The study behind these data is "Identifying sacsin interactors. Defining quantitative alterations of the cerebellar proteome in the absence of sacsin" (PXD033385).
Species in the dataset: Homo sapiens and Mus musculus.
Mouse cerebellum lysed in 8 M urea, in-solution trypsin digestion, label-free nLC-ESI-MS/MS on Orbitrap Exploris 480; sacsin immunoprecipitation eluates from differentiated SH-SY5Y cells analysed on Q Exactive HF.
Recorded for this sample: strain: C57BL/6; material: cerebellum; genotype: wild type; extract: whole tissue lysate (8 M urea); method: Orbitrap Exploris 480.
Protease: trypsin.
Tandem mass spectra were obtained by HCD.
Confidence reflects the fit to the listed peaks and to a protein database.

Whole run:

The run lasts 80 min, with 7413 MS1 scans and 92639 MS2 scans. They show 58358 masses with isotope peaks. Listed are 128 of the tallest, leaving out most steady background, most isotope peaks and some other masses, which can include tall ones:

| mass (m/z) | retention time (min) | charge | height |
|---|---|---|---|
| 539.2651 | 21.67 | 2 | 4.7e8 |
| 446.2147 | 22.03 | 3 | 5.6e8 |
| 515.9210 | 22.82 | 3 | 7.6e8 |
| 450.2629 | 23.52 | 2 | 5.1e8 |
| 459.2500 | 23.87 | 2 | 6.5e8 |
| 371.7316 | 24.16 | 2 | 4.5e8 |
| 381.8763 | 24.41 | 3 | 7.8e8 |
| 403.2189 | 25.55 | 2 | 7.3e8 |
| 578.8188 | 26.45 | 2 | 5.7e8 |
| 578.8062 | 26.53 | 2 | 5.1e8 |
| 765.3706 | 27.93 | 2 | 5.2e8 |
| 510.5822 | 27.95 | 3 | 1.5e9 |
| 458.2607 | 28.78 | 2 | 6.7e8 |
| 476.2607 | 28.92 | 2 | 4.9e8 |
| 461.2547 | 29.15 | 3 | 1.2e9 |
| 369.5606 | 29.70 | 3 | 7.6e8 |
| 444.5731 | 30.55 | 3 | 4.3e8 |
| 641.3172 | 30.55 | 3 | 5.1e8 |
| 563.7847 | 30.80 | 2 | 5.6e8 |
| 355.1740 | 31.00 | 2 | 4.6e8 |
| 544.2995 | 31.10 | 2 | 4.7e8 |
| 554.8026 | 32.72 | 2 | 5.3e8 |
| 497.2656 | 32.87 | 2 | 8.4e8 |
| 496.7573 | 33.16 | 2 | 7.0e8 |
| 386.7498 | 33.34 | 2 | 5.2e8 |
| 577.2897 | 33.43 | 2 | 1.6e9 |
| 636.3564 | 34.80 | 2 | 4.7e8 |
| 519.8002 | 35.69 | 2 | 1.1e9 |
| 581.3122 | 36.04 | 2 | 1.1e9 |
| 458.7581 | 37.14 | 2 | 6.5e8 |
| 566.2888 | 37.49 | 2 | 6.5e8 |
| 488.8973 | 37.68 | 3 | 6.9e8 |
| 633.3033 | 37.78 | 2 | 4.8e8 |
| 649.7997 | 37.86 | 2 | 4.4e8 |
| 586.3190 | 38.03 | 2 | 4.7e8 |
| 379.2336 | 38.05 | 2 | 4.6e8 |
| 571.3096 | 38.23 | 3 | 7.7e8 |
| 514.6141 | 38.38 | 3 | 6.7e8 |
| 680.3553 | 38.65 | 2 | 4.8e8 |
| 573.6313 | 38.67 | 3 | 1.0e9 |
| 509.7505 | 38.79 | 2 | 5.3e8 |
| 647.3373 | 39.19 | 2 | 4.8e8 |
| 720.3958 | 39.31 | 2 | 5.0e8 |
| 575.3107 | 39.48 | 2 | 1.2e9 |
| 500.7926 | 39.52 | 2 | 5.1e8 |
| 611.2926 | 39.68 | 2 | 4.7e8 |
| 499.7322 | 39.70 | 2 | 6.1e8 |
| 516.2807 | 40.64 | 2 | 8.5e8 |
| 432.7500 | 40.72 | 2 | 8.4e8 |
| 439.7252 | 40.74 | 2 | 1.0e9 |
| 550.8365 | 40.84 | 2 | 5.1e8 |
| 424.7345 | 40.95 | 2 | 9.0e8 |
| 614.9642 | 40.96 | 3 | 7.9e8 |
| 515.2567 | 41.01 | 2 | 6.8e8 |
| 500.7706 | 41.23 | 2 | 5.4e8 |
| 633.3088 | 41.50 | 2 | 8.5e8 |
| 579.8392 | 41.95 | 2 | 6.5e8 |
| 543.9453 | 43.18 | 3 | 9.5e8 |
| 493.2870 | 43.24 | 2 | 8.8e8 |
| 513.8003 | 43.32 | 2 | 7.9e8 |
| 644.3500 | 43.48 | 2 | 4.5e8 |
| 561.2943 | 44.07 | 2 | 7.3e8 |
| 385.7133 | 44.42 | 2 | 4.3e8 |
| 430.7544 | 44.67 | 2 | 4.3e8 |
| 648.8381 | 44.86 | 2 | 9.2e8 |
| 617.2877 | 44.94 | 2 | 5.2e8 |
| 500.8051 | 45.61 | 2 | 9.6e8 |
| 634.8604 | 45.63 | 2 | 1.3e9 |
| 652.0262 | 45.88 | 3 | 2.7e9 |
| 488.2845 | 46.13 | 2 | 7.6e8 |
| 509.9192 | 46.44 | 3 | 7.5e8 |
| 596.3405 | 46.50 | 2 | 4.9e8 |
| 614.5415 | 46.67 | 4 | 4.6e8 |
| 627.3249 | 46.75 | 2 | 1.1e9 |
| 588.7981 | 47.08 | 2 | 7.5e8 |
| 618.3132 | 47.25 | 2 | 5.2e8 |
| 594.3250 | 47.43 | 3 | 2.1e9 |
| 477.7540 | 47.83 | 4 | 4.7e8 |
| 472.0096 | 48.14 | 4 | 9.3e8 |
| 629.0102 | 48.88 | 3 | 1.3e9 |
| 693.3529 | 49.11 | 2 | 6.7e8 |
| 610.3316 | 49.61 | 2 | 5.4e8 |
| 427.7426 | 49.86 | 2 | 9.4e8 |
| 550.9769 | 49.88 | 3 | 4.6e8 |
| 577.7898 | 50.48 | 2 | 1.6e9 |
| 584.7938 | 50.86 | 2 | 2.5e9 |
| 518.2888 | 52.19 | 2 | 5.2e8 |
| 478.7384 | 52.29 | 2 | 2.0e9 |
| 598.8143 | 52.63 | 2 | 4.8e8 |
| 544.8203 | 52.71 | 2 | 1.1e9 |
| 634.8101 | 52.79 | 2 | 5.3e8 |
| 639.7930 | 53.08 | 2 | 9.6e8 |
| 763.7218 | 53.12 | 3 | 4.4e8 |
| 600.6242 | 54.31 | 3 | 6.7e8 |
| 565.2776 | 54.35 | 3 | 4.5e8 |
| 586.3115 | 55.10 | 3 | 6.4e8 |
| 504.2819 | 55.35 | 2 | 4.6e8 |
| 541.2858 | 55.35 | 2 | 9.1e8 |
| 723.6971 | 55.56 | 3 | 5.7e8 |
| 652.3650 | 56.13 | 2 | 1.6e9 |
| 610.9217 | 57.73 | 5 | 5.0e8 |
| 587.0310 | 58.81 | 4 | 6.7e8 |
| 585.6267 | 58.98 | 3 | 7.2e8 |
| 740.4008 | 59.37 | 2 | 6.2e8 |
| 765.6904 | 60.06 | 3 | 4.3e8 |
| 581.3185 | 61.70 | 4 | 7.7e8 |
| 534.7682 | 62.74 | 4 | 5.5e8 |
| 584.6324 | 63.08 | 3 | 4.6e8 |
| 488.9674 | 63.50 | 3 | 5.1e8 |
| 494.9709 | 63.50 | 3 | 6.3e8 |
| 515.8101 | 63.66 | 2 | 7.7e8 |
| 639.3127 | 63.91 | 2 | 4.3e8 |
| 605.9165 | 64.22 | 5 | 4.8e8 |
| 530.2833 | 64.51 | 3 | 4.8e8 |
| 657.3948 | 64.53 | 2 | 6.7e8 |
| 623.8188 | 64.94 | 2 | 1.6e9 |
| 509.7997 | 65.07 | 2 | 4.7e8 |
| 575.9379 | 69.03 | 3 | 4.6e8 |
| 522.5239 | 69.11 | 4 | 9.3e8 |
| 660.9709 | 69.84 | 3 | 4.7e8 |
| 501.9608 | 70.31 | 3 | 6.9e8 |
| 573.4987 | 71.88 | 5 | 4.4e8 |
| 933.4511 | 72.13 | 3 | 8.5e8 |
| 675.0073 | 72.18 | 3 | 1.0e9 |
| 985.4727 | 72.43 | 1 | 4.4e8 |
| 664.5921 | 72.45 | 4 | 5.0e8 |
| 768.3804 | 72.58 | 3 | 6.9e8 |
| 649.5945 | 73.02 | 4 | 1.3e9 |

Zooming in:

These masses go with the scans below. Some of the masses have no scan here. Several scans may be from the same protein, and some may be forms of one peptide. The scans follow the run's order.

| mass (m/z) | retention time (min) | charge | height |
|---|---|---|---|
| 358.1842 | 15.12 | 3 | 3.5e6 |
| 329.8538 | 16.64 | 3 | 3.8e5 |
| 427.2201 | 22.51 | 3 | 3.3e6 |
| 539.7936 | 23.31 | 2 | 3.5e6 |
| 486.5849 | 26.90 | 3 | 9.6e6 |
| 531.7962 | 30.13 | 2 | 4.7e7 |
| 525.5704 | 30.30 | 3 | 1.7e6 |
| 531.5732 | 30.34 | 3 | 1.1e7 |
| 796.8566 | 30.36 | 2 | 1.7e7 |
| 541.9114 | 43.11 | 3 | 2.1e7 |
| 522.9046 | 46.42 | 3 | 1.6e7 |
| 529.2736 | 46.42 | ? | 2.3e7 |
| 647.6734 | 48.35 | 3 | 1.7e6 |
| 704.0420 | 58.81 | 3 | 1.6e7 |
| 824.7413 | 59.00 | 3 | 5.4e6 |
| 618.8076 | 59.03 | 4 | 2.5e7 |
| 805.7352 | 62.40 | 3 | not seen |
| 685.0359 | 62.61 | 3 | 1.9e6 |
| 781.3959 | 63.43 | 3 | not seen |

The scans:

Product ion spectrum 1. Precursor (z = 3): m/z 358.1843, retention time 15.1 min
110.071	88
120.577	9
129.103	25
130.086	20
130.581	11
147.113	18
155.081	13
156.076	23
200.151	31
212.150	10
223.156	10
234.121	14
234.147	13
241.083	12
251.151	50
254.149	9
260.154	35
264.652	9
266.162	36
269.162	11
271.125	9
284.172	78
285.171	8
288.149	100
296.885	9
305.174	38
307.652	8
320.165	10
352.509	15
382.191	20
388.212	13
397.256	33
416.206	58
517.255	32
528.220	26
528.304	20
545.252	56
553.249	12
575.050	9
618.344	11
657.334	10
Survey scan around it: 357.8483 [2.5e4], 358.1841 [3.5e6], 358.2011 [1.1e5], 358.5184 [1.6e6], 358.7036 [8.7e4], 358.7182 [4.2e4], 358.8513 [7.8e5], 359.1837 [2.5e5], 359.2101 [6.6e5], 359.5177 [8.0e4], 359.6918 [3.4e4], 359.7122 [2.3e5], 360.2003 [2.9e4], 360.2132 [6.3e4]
Fragment annotation:
147.113: y(1)+ +K
284.172: y(2)+ +H
397.256: y(3)+ +L
264.652: y(4)++ +M
657.334: y(5)+ +E
288.149: b(2)+ +RM
416.206: b(3)+ +Q
545.252: b(4)+ +E
129.103: y(1)-H2O+
130.086: y(1)-NH3+
266.162: y(2)-H2O+
320.165: y(5)-H2O++
271.125: b(2)-NH3+
528.220: b(4)-NH3+
260.154: a(2)+
388.212: a(3)+
517.255: a(4)+
352.509: prec-NH3+++
223.156: int. LH-CO
251.151: int. LH
382.191: int. MLH
110.071: H immonium
Potential peptides:
#1 RMQEMLHK: 0.99
From: Septin-4 (Septin4, P28661)

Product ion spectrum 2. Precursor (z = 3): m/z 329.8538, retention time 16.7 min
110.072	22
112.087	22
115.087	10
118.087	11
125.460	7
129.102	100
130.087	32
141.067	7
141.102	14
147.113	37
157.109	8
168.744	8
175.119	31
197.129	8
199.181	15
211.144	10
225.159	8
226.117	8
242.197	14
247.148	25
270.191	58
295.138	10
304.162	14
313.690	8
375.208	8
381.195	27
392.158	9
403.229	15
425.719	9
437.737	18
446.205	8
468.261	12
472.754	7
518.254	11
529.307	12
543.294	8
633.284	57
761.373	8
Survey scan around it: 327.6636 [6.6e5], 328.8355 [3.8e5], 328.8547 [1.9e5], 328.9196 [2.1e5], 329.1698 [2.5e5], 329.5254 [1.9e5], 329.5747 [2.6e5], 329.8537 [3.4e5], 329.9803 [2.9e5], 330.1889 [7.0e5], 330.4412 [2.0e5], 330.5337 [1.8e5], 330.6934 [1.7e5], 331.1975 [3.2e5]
Fragment annotation:
175.119: y(1)+ +R
304.162: y(2)+ +E
403.229: y(3)+ +V
518.254: y(4)+ +D
633.284: y(5)+ +D
761.373: y(6)+ +K
381.195: y(6)++
437.737: y(7)++ +I
157.109: y(1)-H2O+
199.181: a(2)+
112.087: R-NH3 immonium
Potential peptides:
#1 LIKDDVER: 0.99
From: Pyridoxal-dependent decarboxylase domain-containing protein 1 (Pdxdc1, Q99K01)

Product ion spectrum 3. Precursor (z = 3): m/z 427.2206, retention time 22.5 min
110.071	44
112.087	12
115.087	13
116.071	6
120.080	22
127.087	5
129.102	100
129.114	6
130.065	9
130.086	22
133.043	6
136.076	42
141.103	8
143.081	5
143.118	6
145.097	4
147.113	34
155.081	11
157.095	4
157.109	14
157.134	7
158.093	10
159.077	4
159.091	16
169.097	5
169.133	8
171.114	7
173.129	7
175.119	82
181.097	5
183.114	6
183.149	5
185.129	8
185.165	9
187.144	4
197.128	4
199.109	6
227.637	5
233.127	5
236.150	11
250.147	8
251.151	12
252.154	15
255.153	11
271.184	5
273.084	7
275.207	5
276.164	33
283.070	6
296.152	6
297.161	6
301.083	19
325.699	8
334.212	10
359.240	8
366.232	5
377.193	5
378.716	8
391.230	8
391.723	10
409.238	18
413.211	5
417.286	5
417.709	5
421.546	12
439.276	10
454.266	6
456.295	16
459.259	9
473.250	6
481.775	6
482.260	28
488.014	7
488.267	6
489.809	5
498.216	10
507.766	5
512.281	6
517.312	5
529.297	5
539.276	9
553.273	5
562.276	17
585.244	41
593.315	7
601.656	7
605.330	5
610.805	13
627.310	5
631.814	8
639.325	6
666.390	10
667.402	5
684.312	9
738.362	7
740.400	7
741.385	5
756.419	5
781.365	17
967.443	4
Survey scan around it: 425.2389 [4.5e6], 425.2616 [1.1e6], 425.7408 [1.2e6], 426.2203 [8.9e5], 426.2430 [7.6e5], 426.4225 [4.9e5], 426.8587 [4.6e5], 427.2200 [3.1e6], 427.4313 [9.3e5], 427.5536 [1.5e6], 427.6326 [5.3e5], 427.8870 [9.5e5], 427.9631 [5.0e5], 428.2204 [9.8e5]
Fragment annotation:
175.119: y(1)+ +R
498.216: y(3)+ +YC(cam)
585.244: y(4)+ +S
684.312: y(5)+ +V
781.365: y(6)+ +P
967.443: y(7)+ +W
562.276: y(8)++ +R
157.109: b(2)++ +RR
250.147: b(3)++ +W
391.723: b(6)++ +PVS
473.250: b(7)++ +Y
553.273: b(8)++ +C(cam)
158.093: y(1)-NH3+
482.260: b(3)-NH3+
129.114: a(1)+
421.546: prec-NH3+++
112.087: R-NH3 immonium
133.043: C(cam) immonium
136.076: Y immonium
159.091: W immonium
Potential peptides:
#1 RRWPVSYC(cam)R: 0.99
From: Saccharopine dehydrogenase-like oxidoreductase (Sccpdh, Q8R127)

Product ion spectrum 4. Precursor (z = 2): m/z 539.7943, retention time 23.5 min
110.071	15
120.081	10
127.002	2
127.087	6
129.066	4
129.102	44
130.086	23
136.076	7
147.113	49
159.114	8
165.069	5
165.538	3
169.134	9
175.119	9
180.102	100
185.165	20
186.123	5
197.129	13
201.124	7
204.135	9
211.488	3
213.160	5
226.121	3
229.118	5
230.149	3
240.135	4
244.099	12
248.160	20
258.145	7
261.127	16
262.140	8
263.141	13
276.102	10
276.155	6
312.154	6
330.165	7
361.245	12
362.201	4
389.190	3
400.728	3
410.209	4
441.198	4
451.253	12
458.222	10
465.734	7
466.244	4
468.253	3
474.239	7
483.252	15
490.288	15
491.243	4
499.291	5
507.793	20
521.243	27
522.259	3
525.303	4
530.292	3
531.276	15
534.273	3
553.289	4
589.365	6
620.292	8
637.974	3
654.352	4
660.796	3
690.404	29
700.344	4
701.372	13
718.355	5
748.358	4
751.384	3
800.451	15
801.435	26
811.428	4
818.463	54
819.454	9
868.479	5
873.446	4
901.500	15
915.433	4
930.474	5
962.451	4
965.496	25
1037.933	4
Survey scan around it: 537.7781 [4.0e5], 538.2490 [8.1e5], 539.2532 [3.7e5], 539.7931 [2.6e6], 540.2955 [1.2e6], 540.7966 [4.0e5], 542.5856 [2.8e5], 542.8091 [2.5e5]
Fragment annotation:
147.113: y(1)+ +K
248.160: y(2)+ +T
361.245: y(3)+ +I
490.288: y(4)+ +E
589.365: y(5)+ +V
690.404: y(6)+ +T
818.463: y(7)+ +Q
965.496: y(8)+ +M(ox)
483.252: y(8)++
261.127: b(2)+ +IM(ox)
389.190: b(3)+ +Q
718.355: b(6)+ +TVE
129.102: y(1)-H2O+
130.086: y(1)-NH3+
230.149: y(2)-H2O+
800.451: y(7)-H2O+
801.435: y(7)-NH3+
400.728: y(7)-H2O++
901.500: y(8)-CH4SO+
451.253: y(8)-CH4SO++
197.129: b(2)-CH4SO+
525.303: b(5)-CH4SO+
700.344: b(6)-H2O+
868.479: b(8)-CH4SO+
507.793: prec-CH4SO++
531.276: prec-NH3++
312.154: int. TVE-H2O
330.165: int. TVE
458.222: int. QTVE
Potential peptides:
#1 IM(ox)QTVEITK: 0.99
From: Septin-4 (Septin4, P28661)

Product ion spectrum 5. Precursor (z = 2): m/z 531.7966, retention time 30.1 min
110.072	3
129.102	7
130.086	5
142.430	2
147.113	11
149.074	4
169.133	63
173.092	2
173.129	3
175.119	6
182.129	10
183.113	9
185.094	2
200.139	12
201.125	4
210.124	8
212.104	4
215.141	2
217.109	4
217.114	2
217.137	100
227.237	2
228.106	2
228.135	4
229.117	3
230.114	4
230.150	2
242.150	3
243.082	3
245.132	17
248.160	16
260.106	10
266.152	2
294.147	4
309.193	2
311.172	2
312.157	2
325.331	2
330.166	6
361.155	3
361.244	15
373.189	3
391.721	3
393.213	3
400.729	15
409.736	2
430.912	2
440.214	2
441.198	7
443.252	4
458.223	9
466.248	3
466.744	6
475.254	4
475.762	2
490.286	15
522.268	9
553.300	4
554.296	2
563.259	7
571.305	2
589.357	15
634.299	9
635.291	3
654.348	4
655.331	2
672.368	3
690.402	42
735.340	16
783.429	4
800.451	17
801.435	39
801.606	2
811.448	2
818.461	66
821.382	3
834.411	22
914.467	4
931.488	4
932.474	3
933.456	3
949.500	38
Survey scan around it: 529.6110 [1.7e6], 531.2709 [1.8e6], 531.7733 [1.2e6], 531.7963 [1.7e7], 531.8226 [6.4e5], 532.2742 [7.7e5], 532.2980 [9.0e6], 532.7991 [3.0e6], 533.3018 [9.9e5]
Compared with scan 4, the neutral mass is about 16.00 Da lighter. Shared peaks include scan 4's y(1)+, y(2)+, y(3)+, y(4)+, y(5)+, y(6)+ and y(7)+. Moved by the same mass, divided by the ion's charge: that scan's b(2)+ to 245.132, b(3)+ to 373.189, y(8)+ to 949.500, y(8)++ to 475.254.
Fragment annotation:
147.113: y(1)+ +K
248.160: y(2)+ +T
361.244: y(3)+ +I
490.286: y(4)+ +E
589.357: y(5)+ +V
690.402: y(6)+ +T
818.461: y(7)+ +Q
409.736: y(7)++
949.500: y(8)+ +M
475.254: y(8)++
245.132: b(2)+ +IM
373.189: b(3)+ +Q
129.102: y(1)-H2O+
130.086: y(1)-NH3+
230.150: y(2)-H2O+
800.451: y(7)-H2O+
801.435: y(7)-NH3+
400.729: y(7)-H2O++
931.488: y(8)-H2O+
932.474: y(8)-NH3+
466.248: y(8)-H2O++
466.744: y(8)-NH3++
217.137: a(2)+
173.129: int. TV-CO
183.113: int. TV-H2O
201.125: int. TV
212.104: int. QT-H2O
229.117: int. VE
230.114: int. QT
260.106: int. MQ
312.157: int. TVE-H2O
330.166: int. TVE
361.155: int. MQT
443.252: int. TVEI
458.223: int. QTVE
Potential peptides:
#1 IMQTVEITK: 0.99
From: Septin-4 (Septin4, P28661)

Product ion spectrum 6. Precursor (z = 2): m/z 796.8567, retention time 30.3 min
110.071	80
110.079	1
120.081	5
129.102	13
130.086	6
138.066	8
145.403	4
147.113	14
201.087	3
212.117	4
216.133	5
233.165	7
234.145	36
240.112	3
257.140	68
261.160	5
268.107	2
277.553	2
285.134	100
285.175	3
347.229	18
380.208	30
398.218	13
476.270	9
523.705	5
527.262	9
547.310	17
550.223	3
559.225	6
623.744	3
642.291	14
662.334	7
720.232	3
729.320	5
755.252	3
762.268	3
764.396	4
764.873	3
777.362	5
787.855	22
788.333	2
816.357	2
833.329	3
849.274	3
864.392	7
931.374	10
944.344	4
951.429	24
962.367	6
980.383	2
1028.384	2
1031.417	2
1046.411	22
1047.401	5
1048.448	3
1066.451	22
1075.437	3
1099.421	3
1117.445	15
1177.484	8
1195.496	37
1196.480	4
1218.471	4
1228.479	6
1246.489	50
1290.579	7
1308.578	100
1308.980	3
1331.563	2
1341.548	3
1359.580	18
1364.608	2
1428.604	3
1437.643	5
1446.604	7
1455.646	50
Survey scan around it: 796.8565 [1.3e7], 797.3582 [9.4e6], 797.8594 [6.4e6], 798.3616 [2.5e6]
Fragment annotation:
147.113: y(1)+ +K
234.145: y(2)+ +S
347.229: y(3)+ +L
476.270: y(4)+ +E
547.310: y(5)+ +A
662.334: y(6)+ +D
777.362: y(7)+ +D
864.392: y(8)+ +S
951.429: y(9)+ +S
1066.451: y(10)+ +D
1195.496: y(11)+ +E
1308.578: y(12)+ +L
1455.646: y(13)+ +F
285.134: b(2)+ +HF
398.218: b(3)+ +L
527.262: b(4)+ +E
642.291: b(5)+ +D
729.320: b(6)+ +S
816.357: b(7)+ +S
931.374: b(8)+ +D
1046.411: b(9)+ +D
523.705: b(9)++
1117.445: b(10)+ +A
559.225: b(10)++
1246.489: b(11)+ +E
623.744: b(11)++
1359.580: b(12)+ +L
1446.604: b(13)+ +S
129.102: y(1)-H2O+
130.086: y(1)-NH3+
216.133: y(2)-H2O+
1048.448: y(10)-H2O+
1177.484: y(11)-H2O+
1290.579: y(12)-H2O+
1437.643: y(13)-H2O+
380.208: b(3)-H2O+
1028.384: b(9)-H2O+
1099.421: b(10)-H2O+
550.223: b(10)-H2O++
1228.479: b(11)-H2O+
1341.548: b(12)-H2O+
1428.604: b(13)-H2O+
257.140: a(2)+
787.855: prec-H2O++
788.333: prec-NH3++
201.087: int. AE
233.165: int. FL-CO
261.160: int. FL
110.071: H immonium
120.081: F immonium
Potential peptides:
#1 HFLEDSSDDAELSK: 0.99
From: Septin-4 (Septin4, P28661)

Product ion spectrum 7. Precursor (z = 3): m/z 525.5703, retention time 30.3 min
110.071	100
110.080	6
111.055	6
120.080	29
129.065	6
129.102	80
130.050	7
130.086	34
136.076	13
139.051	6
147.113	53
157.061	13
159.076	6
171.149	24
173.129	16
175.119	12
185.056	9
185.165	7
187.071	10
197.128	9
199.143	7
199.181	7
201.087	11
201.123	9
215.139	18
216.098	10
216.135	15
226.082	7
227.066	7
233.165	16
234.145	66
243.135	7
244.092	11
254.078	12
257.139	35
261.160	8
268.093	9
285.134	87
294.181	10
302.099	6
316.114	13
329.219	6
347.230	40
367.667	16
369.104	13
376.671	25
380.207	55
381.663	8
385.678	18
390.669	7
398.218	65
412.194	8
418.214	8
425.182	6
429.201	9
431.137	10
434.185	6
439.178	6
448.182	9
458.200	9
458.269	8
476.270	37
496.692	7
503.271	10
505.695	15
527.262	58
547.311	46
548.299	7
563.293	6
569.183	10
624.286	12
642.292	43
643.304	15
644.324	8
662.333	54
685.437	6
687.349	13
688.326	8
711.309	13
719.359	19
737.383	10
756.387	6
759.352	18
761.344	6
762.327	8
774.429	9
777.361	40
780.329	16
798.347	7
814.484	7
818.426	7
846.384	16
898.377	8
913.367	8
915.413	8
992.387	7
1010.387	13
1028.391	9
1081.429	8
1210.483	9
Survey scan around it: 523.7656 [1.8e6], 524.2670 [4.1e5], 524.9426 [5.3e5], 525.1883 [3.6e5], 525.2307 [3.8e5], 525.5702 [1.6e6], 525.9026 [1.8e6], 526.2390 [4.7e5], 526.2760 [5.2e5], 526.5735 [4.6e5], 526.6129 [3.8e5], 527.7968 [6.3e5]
Against scan 6, this peptide measures about 18.01 Da lighter. Shared peaks include that scan's b(5)+, y(1)+, y(2)+, y(3)+, y(4)+, y(5)+, y(6)+ and y(7)+. Moved by the same mass: that scan's b(7)+ to 798.347, b(8)+ to 913.367, b(9)+ to 1028.391, y(8)+ to 846.384.
Fragment annotation:
147.113: y(1)+ +K
234.145: y(2)+ +S
347.230: y(3)+ +L
476.270: y(4)+ +E
547.311: y(5)+ +A
662.333: y(6)+ +D
777.361: y(7)+ +D
846.384: y(8)+ +S(-h2o)
285.134: b(2)+ +HF
398.218: b(3)+ +L
527.262: b(4)+ +E
642.292: b(5)+ +D
798.347: b(7)+ +SS(-h2o)
913.367: b(8)+ +D
1028.391: b(9)+ +D
129.102: y(1)-H2O+
130.086: y(1)-NH3+
216.135: y(2)-H2O+
329.219: y(3)-H2O+
644.324: y(6)-H2O+
759.352: y(7)-H2O+
915.413: y(9)-H2O+
380.207: b(3)-H2O+
711.309: b(6)-H2O+
780.329: b(7)-H2O+
390.669: b(7)-H2O++
448.182: b(8)-H2O++
1010.387: b(9)-H2O+
505.695: b(9)-H2O++
1081.429: b(10)-H2O+
257.139: a(2)+
129.065: int. SS(-h2o)-CO
139.051: int. SS(-h2o)-H2O
157.061: int. SS(-h2o)
159.076: int. DA-CO
173.129: int. LS-CO
185.056: int. S(-h2o)D
187.071: int. DA
201.087: int. AE
201.123: int. LS
215.139: int. LE-CO
233.165: int. FL-CO
243.135: int. LE
261.160: int. FL
302.099: int. DDA
316.114: int. DAE
431.137: int. DDAE
110.071: H immonium
120.080: F immonium
Potential peptides:
#1 HFLEDSS(-h2o)DDAELSK: 0.65
#2 HFLEDS(-h2o)SDDAELSK: 0.25
From: Septin-4 (Septin4, P28661)

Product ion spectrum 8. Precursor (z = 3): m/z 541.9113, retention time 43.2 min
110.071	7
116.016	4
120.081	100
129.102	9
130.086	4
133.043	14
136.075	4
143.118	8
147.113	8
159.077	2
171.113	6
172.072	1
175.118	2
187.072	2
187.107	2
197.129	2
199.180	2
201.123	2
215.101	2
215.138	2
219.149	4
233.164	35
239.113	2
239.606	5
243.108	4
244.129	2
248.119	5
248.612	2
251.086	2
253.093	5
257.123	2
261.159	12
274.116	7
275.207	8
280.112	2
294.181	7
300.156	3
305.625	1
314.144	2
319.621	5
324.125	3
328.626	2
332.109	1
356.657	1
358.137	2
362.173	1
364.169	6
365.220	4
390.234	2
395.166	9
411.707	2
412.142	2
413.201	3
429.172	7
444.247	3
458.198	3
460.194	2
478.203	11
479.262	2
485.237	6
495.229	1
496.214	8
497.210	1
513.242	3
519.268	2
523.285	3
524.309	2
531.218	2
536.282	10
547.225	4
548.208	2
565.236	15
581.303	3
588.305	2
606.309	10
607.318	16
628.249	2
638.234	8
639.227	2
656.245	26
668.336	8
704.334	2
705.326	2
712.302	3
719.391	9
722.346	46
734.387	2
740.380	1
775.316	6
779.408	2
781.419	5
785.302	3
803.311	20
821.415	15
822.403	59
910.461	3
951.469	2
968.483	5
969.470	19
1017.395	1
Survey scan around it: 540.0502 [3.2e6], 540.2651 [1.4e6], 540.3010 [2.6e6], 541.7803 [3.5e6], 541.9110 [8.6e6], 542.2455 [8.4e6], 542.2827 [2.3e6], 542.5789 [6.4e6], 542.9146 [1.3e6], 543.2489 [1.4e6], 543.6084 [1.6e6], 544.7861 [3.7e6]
Fragment annotation:
147.113: y(1)+ +K
294.181: y(2)+ +F
365.220: y(3)+ +A
479.262: y(4)+ +N
536.282: y(5)+ +G
607.318: y(6)+ +A
722.346: y(7)+ +D
821.415: y(8)+ +V
968.483: y(9)+ +F
253.093: b(2)+ +HD
395.166: b(4)+ +AA
496.214: b(5)+ +T
248.612: b(5)++
656.245: b(6)+ +C(cam)
328.626: b(6)++
803.311: b(7)+ +F
129.102: y(1)-H2O+
130.086: y(1)-NH3+
704.334: y(7)-H2O+
705.326: y(7)-NH3+
478.203: b(5)-H2O+
239.606: b(5)-H2O++
638.234: b(6)-H2O+
319.621: b(6)-H2O++
785.302: b(7)-H2O+
628.249: a(6)+
775.316: a(7)+
159.077: int. DA-CO
172.072: int. GN
187.072: int. DA
187.107: int. VD-CO
215.101: int. VD
243.108: int. AGN
244.129: int. AAT
314.144: int. AGNA
358.137: int. DAGN
362.173: int. FVD
110.071: H immonium
120.081: F immonium
133.043: C(cam) immonium
Potential peptides:
#1 HDAATC(cam)FVDAGNAFK: 0.99
From: Alpha-soluble NSF attachment protein (Napa, Q9DB05)

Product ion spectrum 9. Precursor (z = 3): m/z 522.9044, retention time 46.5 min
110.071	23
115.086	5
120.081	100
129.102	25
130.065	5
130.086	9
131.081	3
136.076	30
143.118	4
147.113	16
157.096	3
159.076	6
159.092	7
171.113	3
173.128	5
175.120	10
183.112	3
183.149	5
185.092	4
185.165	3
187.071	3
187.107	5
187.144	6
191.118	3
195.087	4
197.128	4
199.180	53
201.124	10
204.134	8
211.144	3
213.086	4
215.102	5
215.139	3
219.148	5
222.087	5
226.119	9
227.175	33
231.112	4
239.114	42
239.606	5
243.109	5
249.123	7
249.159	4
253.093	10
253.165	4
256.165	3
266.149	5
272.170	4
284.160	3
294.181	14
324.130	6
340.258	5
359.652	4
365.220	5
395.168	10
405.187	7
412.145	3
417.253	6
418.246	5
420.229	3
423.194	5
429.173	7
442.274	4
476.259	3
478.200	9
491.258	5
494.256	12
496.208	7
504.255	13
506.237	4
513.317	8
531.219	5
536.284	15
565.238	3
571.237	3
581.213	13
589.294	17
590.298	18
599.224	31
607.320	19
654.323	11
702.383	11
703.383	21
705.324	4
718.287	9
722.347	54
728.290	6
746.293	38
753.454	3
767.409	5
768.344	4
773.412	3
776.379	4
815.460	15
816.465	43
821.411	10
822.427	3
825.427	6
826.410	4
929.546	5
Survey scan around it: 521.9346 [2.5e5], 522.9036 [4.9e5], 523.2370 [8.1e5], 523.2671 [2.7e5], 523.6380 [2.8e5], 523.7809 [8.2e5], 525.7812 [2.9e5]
Compared with scan 8, the neutral mass is about 57.02 Da lighter. Recurring here: scan 8's b(4)+, y(1)+, y(2)+, y(3)+, y(5)+, y(6)+, y(7)+ and y(8)+. Moved by the same mass: that scan's b(6)+ to 599.224, b(7)+ to 746.293.
Fragment annotation:
147.113: y(1)+ +K
294.181: y(2)+ +F
365.220: y(3)+ +A
183.112: y(3)++
536.284: y(5)+ +GN
607.320: y(6)+ +A
722.347: y(7)+ +D
821.411: y(8)+ +V
253.093: b(2)+ +HD
324.130: b(3)+ +A
395.168: b(4)+ +A
599.224: b(6)+ +TC
746.293: b(7)+ +F
129.102: y(1)-H2O+
130.086: y(1)-NH3+
590.298: y(6)-NH3+
705.324: y(7)-NH3+
478.200: b(5)-H2O+
239.606: b(5)-H2O++
581.213: b(6)-H2O+
243.109: int. AGN
110.071: H immonium
120.081: F immonium
Potential peptides:
#1 HDAATCFVDAGNAFK: 0.99
From: Alpha-soluble NSF attachment protein (Napa, Q9DB05)

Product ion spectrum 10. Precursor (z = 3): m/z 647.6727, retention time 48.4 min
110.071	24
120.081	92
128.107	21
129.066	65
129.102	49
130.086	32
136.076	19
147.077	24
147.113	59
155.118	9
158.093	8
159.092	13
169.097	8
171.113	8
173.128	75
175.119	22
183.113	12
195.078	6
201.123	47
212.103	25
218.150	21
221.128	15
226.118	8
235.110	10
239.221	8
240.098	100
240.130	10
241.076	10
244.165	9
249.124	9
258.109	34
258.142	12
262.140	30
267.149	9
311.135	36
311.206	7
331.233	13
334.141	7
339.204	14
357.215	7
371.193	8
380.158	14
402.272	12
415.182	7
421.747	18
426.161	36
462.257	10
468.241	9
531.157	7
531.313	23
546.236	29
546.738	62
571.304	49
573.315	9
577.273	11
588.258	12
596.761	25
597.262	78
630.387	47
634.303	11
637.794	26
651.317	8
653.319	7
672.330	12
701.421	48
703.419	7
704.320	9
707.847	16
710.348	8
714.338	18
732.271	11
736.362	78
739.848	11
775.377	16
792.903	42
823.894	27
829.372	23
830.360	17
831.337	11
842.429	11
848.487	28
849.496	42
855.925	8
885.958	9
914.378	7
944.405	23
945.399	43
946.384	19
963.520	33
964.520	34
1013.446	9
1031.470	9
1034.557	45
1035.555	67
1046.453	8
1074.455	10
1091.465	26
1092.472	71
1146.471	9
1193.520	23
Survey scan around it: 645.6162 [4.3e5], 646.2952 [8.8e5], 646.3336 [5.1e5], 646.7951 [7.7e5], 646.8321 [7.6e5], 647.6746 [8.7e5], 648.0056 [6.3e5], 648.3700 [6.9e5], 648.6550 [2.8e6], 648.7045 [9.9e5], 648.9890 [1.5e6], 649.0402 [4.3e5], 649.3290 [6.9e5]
Fragment annotation:
175.119: y(1)+ +R
421.747: y(7)++
571.304: y(10)++ +PSD
672.330: y(12)++ +SD
707.847: y(13)++ +A
736.362: y(14)++ +G
792.903: y(15)++ +L
842.429: y(16)++ +V
885.958: y(17)++ +S
171.113: b(2)+ +GL
258.142: b(3)+ +S
357.215: b(4)+ +V
158.093: y(1)-NH3+
240.130: b(3)-H2O+
339.204: b(4)-H2O+
Potential peptides:
#1 GLSVLGASDPSDVRDSPLR: 0.90
From: Pleckstrin homology domain containing, family A member 5 (Plekha5, E9Q6H8)
Probably co-isolated: EQADFAVEALAK [z=2] - y(1)+ 147.113, y(2)+ 218.150, b(2)+ 258.109, y(3)+ 331.233, y(4)+ 402.272, y(5)+ 531.313, y(6)+ 630.387, y(7)+ 701.421, y(8)+ 848.487, y(9)+ 963.520, y(10)+ 1034.557

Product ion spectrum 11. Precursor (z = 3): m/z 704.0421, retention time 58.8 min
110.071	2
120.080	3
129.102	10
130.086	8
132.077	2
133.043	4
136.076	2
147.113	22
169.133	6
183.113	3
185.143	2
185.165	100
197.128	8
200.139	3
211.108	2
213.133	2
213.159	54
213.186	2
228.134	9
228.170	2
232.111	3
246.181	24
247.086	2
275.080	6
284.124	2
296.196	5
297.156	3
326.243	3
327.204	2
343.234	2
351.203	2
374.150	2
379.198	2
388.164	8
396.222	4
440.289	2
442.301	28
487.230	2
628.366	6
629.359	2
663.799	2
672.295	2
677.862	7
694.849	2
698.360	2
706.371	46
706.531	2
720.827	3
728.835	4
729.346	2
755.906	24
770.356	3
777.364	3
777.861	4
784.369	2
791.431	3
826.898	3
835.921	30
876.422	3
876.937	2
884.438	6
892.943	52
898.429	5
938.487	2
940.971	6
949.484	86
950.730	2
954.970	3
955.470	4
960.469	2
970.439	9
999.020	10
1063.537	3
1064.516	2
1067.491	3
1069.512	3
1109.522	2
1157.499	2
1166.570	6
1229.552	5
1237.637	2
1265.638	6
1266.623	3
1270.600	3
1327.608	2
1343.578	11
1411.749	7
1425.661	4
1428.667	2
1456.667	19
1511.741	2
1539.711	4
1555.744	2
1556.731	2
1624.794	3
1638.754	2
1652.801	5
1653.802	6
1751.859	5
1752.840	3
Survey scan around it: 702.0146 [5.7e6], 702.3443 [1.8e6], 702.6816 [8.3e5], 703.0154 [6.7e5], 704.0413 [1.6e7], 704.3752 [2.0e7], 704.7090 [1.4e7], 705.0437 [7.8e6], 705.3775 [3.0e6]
Fragment annotation:
147.113: y(1)+ +K
246.181: y(2)+ +V
442.301: y(4)+ +PV
628.366: y(6)+ +GE
791.431: y(7)+ +Y
396.222: y(7)++
677.862: y(11)++
1411.749: y(12)+ +G
706.371: y(12)++
755.906: y(13)++ +V
835.921: y(14)++ +C(cam)
892.943: y(15)++ +N
949.484: y(16)++ +L
999.020: y(17)++ +V
213.159: b(2)+ +LV
326.243: b(3)+ +L
440.289: b(4)+ +N
129.102: y(1)-H2O+
130.086: y(1)-NH3+
228.170: y(2)-H2O+
1653.802: y(14)-NH3+
884.438: y(15)-NH3++
940.971: y(16)-NH3++
185.165: a(2)+
169.133: int. PV-CO
197.128: int. PV
200.139: int. LN-CO
228.134: int. LN
247.086: int. NC(cam)-CO
275.080: int. NC(cam)
284.124: int. GEP
296.196: int. PVV
327.204: int. VLN
374.150: int. NC(cam)V
388.164: int. LNC(cam)
487.230: int. VLNC(cam)
120.080: F immonium
133.043: C(cam) immonium
136.076: Y immonium
Potential peptides:
#1 LVLNC(cam)VGPYRFYGEPVVK: 0.99
From: Saccharopine dehydrogenase-like oxidoreductase (Sccpdh, Q8R127)

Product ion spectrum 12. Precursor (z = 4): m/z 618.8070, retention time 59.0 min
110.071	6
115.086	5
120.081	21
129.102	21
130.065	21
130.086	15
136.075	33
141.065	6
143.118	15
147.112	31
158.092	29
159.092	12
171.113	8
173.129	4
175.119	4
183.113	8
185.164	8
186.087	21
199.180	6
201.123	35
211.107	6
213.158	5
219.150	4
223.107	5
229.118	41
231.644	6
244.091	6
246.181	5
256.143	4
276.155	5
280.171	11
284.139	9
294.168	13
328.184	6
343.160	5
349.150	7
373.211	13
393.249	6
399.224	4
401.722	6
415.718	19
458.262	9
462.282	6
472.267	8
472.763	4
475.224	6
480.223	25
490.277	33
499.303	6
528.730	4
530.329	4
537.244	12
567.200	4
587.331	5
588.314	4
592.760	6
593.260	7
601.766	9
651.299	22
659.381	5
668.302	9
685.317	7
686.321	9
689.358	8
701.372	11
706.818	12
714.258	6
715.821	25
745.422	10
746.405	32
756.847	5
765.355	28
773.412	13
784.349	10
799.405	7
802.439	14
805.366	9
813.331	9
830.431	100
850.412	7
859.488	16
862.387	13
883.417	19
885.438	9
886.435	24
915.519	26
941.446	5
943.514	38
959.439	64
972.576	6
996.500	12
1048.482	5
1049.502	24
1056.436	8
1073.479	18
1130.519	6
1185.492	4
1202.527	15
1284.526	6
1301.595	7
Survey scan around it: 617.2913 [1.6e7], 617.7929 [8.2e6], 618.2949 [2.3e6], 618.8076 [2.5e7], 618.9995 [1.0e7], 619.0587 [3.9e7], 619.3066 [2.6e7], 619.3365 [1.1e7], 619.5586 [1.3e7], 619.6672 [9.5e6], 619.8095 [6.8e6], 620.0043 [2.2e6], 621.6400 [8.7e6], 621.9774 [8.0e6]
Fragment annotation:
147.112: y(1)+ +K
246.181: y(2)+ +V
393.249: y(3)+ +F
668.302: y(5)+ +C(cam)D
805.366: y(6)+ +H
862.387: y(7)+ +G
959.439: y(8)+ +P
480.223: y(8)++
1073.479: y(9)+ +N
537.244: y(9)++
1202.527: y(10)+ +E
601.766: y(10)++
1301.595: y(11)+ +V
651.299: y(11)++
715.821: y(12)++ +E
765.355: y(13)++ +V
850.412: y(15)++ +GI
490.277: b(4)+
587.331: b(5)+ +P
294.168: b(5)++
773.412: b(6)+ +W
830.431: b(7)+ +G
415.718: b(7)++
943.514: b(8)+ +I
129.102: y(1)-H2O+
130.086: y(1)-NH3+
528.730: y(9)-NH3++
1185.492: y(10)-NH3+
592.760: y(10)-H2O++
706.818: y(12)-H2O++
756.847: y(13)-NH3++
462.282: a(4)+
802.439: a(7)+
915.519: a(8)+
143.118: int. GI-CO
171.113: int. GI
185.164: int. IV-CO
201.123: int. VE-CO
211.107: int. VE-H2O
213.158: int. IV
229.118: int. VE
244.091: int. EN
256.143: int. PW-CO
284.139: int. PW
328.184: int. VEV
343.160: int. VEN
399.224: int. GIVE
567.200: int. PGHC(cam)D
110.071: H immonium
120.081: F immonium
136.075: Y immonium
159.092: W immonium
593.260: y(10)-H2O++ iso1
Potential peptides:
#1 GRLYPWGIVEVENPGHC(cam)DFVK: 0.99
From: Septin-4 (Septin4, P28661)

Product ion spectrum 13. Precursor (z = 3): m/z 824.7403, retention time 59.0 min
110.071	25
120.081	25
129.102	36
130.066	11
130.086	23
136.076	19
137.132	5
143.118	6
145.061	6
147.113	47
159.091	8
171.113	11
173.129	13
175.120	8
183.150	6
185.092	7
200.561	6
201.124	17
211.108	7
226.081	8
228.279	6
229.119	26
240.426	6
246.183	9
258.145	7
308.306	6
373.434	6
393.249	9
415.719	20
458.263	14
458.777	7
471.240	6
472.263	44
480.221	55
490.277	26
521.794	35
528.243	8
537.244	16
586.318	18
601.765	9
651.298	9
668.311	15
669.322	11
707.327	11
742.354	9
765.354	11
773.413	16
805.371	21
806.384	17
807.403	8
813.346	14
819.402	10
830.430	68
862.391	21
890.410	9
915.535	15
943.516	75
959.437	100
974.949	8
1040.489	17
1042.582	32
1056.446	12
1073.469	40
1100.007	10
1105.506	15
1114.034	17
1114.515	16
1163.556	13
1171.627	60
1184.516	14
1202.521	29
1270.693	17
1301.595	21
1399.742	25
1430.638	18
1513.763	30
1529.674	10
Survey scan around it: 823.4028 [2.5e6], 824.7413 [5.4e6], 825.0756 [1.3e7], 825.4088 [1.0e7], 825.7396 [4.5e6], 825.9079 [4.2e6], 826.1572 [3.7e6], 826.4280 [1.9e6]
Same neutral mass as scan 12, at another charge and at about the same time. Recurring here: that scan's y(8)++, y(9)+, y(9)++, y(10)+, y(10)++, y(11)+, y(11)++ and y(13)++.
Fragment annotation:
147.113: y(1)+ +K
246.183: y(2)+ +V
393.249: y(3)+ +F
668.311: y(5)+ +C(cam)D
805.371: y(6)+ +H
862.391: y(7)+ +G
959.437: y(8)+ +P
480.221: y(8)++
1073.469: y(9)+ +N
537.244: y(9)++
1202.521: y(10)+ +E
601.765: y(10)++
1301.595: y(11)+ +V
651.298: y(11)++
1430.638: y(12)+ +E
765.354: y(13)++ +V
490.277: b(4)+
773.413: b(6)+ +PW
830.430: b(7)+ +G
415.719: b(7)++
943.516: b(8)+ +I
472.263: b(8)++
1042.582: b(9)+ +V
521.794: b(9)++
1171.627: b(10)+ +E
586.318: b(10)++
1270.693: b(11)+ +V
1399.742: b(12)+ +E
1513.763: b(13)+ +N
1040.489: b(18)++
1114.034: b(19)++ +F
1163.556: b(20)++ +V
129.102: y(1)-H2O+
130.086: y(1)-NH3+
1056.446: y(9)-NH3+
528.243: y(9)-H2O++
1184.516: y(10)-H2O+
1105.506: b(19)-NH3++
143.118: int. GI-CO
171.113: int. GI
201.124: int. VE-CO
211.108: int. VE-H2O
229.119: int. VE
110.071: H immonium
120.081: F immonium
136.076: Y immonium
159.091: W immonium
Potential peptides:
#1 GRLYPWGIVEVENPGHC(cam)DFVK: 0.99
From: Septin-4 (Septin4, P28661)

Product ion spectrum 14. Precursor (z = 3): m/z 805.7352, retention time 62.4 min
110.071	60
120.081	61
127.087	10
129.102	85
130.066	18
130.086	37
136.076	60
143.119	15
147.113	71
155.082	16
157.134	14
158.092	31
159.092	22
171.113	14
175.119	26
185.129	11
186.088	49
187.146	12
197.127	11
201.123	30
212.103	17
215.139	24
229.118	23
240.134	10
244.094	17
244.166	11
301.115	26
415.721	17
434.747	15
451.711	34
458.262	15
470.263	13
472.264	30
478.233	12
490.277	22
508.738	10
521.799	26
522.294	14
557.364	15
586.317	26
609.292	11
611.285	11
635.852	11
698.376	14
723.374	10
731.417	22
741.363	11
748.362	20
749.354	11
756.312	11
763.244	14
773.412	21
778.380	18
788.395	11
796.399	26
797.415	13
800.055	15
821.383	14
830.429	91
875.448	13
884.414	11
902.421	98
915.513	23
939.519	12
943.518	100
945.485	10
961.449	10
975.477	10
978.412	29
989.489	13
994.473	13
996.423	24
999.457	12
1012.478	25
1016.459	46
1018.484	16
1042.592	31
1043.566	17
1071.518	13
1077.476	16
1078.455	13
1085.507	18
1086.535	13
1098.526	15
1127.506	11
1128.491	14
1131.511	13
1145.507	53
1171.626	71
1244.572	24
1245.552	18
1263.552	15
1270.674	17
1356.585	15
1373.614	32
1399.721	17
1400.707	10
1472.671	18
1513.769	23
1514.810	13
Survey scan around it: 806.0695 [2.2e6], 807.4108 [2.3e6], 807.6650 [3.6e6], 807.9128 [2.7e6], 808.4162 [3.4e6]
Relative to scan 12, the neutral mass is about 57.02 Da lighter. Shared peaks include scan 12's b(4)+, b(6)+, b(7)+, b(7)++, b(8)+ and y(1)+. Shifted by that mass, divided by the ion's charge: that scan's y(5)+ to 611.285, y(8)+ to 902.421, y(8)++ to 451.711, y(9)+ to 1016.459, y(9)++ to 508.738.
Fragment annotation:
147.113: y(1)+ +K
197.127: y(3)++ +FV
611.285: y(5)+ +CD
902.421: y(8)+ +PGH
451.711: y(8)++
1016.459: y(9)+ +N
508.738: y(9)++
1145.507: y(10)+ +E
1244.572: y(11)+ +V
1373.614: y(12)+ +E
1472.671: y(13)+ +V
490.277: b(4)+
773.412: b(6)+ +PW
830.429: b(7)+ +G
415.721: b(7)++
943.518: b(8)+ +I
472.264: b(8)++
1042.592: b(9)+ +V
521.799: b(9)++
1171.626: b(10)+ +E
586.317: b(10)++
1270.674: b(11)+ +V
635.852: b(11)++
1399.721: b(12)+ +E
1513.769: b(13)+ +N
1085.507: b(19)++
129.102: y(1)-H2O+
130.086: y(1)-NH3+
884.414: y(8)-H2O+
1127.506: y(10)-H2O+
1128.491: y(10)-NH3+
1356.585: y(12)-NH3+
797.415: b(14)-NH3++
800.055: prec-NH3+++
127.087: int. PG-CO
143.119: int. GI-CO
155.082: int. PG
171.113: int. GI
201.123: int. VE-CO
212.103: int. NP
229.118: int. VE
244.094: int. EN
110.071: H immonium
120.081: F immonium
136.076: Y immonium
159.092: W immonium
Potential peptides:
#1 GRLYPWGIVEVENPGHCDFVK: 0.99
From: Septin-4 (Septin4, P28661)

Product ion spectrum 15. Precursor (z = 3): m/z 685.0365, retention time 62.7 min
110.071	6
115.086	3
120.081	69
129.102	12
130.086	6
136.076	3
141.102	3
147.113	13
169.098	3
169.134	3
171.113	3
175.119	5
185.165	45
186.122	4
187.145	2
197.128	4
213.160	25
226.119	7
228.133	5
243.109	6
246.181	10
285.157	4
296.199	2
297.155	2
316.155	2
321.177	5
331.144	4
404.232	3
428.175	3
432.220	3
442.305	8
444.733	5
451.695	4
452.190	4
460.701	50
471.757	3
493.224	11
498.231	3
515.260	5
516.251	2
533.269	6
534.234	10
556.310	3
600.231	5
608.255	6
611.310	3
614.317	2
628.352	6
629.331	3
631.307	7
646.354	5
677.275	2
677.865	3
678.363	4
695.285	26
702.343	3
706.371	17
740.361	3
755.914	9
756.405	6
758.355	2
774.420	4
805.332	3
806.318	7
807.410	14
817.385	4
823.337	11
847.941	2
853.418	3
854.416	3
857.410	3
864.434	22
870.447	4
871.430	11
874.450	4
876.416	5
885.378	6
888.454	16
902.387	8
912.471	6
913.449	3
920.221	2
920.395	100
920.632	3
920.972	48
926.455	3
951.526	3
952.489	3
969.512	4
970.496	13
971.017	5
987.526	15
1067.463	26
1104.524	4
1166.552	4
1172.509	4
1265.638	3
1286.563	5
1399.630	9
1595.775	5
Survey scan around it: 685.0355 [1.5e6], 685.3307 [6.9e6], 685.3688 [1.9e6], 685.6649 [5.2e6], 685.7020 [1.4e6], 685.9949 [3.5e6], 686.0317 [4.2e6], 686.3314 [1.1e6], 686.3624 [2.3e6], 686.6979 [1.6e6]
Against scan 11, the neutral mass is about 57.02 Da lighter. The peaks in common include that scan's b(2)+, y(1)+, y(2)+, y(4)+, y(11)++, y(12)++ and y(13)++. Moved by the same mass, divided by the ion's charge: that scan's y(14)++ to 807.410, y(15)++ to 864.434, y(16)++ to 920.972, y(17)++ to 970.496.
Fragment annotation:
147.113: y(1)+ +K
246.181: y(2)+ +V
442.305: y(4)+ +PV
629.331: y(10)++
677.865: y(11)++ +P
706.371: y(12)++ +G
755.914: y(13)++ +V
807.410: y(14)++ +C
864.434: y(15)++ +N
920.972: y(16)++ +L
614.317: y(16)+++
970.496: y(17)++ +V
213.160: b(2)+ +LV
129.102: y(1)-H2O+
130.086: y(1)-NH3+
912.471: y(16)-NH3++
185.165: a(2)+
296.199: int. PVV
331.144: int. LNC
120.081: F immonium
136.076: Y immonium
678.363: y(11)++ iso1
Potential peptides:
#1 LVLNCVGPYRFYGEPVVK: 0.99
From: Saccharopine dehydrogenase-like oxidoreductase (Sccpdh, Q8R127)

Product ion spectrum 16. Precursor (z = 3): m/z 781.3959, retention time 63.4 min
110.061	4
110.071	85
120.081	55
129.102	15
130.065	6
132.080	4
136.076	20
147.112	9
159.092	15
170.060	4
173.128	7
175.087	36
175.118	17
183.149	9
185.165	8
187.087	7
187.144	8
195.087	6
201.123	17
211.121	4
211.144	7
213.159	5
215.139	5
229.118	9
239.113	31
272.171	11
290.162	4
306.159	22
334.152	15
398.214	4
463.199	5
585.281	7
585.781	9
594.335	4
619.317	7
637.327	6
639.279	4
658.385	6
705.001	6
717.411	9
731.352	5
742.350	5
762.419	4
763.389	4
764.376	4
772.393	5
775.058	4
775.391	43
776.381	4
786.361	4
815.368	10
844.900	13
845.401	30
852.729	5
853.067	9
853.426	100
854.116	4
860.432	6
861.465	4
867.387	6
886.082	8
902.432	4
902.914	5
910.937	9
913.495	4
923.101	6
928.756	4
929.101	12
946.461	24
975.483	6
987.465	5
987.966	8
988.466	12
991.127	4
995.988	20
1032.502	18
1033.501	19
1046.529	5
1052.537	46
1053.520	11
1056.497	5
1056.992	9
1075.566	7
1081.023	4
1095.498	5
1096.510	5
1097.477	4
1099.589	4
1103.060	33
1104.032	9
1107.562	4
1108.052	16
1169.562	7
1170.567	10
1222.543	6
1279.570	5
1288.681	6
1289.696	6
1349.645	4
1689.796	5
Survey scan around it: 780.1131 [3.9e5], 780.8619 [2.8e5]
Fragment annotation:
175.118: y(1)+ +R
594.335: y(9)++
853.426: y(13)++
910.937: y(14)++ +D
946.461: y(15)++ +A
995.988: y(16)++ +V
1052.537: y(17)++ +L
1103.060: y(18)++ +T
239.113: b(2)+ +HT
637.327: b(6)+
913.495: y(7)-NH3+
1099.589: y(8)-NH3+
844.900: y(13)-NH3++
902.432: y(14)-NH3++
987.465: y(16)-NH3++
619.317: b(6)-H2O+
211.121: a(2)+
775.391: prec-H2O+++
185.165: int. LV-CO
187.144: int. TL-CO
213.159: int. LV
215.139: int. TL
110.071: H immonium
136.076: Y immonium
159.092: W immonium
987.966: y(16)-NH3++ iso1
988.466: y(16)-NH3++ iso2
Potential peptides:
#1 HTLVADPYEEAWNQMLLRR: 0.90
From: Sodium/hydrogen exchanger 1 (Slc9a1, Q61165)

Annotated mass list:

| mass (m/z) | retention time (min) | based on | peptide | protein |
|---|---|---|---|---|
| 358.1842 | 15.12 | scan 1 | RMQEMLHK | Septin4 |
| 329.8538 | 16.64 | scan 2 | LIKDDVER | Pdxdc1 |
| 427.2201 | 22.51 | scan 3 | RRWPVSYC(cam)R | Sccpdh |
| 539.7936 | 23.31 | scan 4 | IM(ox)QTVEITK | Septin4 |
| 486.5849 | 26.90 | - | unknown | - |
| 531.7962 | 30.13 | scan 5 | IMQTVEITK | Septin4 |
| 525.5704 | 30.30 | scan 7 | HFLEDSS(-h2o)DDAELSK (site uncertain) | Septin4 |
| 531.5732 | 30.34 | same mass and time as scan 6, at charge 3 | HFLEDSSDDAELSK | Septin4 |
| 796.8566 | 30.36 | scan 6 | HFLEDSSDDAELSK | Septin4 |
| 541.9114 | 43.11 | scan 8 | HDAATC(cam)FVDAGNAFK | Napa |
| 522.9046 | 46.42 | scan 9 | HDAATCFVDAGNAFK | Napa |
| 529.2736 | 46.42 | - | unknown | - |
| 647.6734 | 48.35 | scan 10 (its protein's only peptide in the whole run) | GLSVLGASDPSDVRDSPLR | Plekha5 (rests on one peptide) |
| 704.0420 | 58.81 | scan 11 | LVLNC(cam)VGPYRFYGEPVVK | Sccpdh |
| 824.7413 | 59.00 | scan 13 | GRLYPWGIVEVENPGHC(cam)DFVK | Septin4 |
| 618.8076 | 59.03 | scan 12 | GRLYPWGIVEVENPGHC(cam)DFVK | Septin4 |
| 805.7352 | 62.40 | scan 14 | GRLYPWGIVEVENPGHCDFVK | Septin4 |
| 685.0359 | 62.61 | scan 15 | LVLNCVGPYRFYGEPVVK | Sccpdh |
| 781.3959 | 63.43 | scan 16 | HTLVADPYEEAWNQMLLRR | Slc9a1 |

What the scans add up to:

- Scans 1, 4, 5, 6, 7, 12, 13 and 14: 4 peptides of Septin-4 (Septin4, P28661). These scans cover residues 23-36, 182-190, 362-382 and 462-469 of its 478 residues.
- Scans 3, 11 and 15: 2 peptides of Saccharopine dehydrogenase-like oxidoreductase (Sccpdh, Q8R127). These scans cover residues 94-111 and 231-239 of its 429 residues.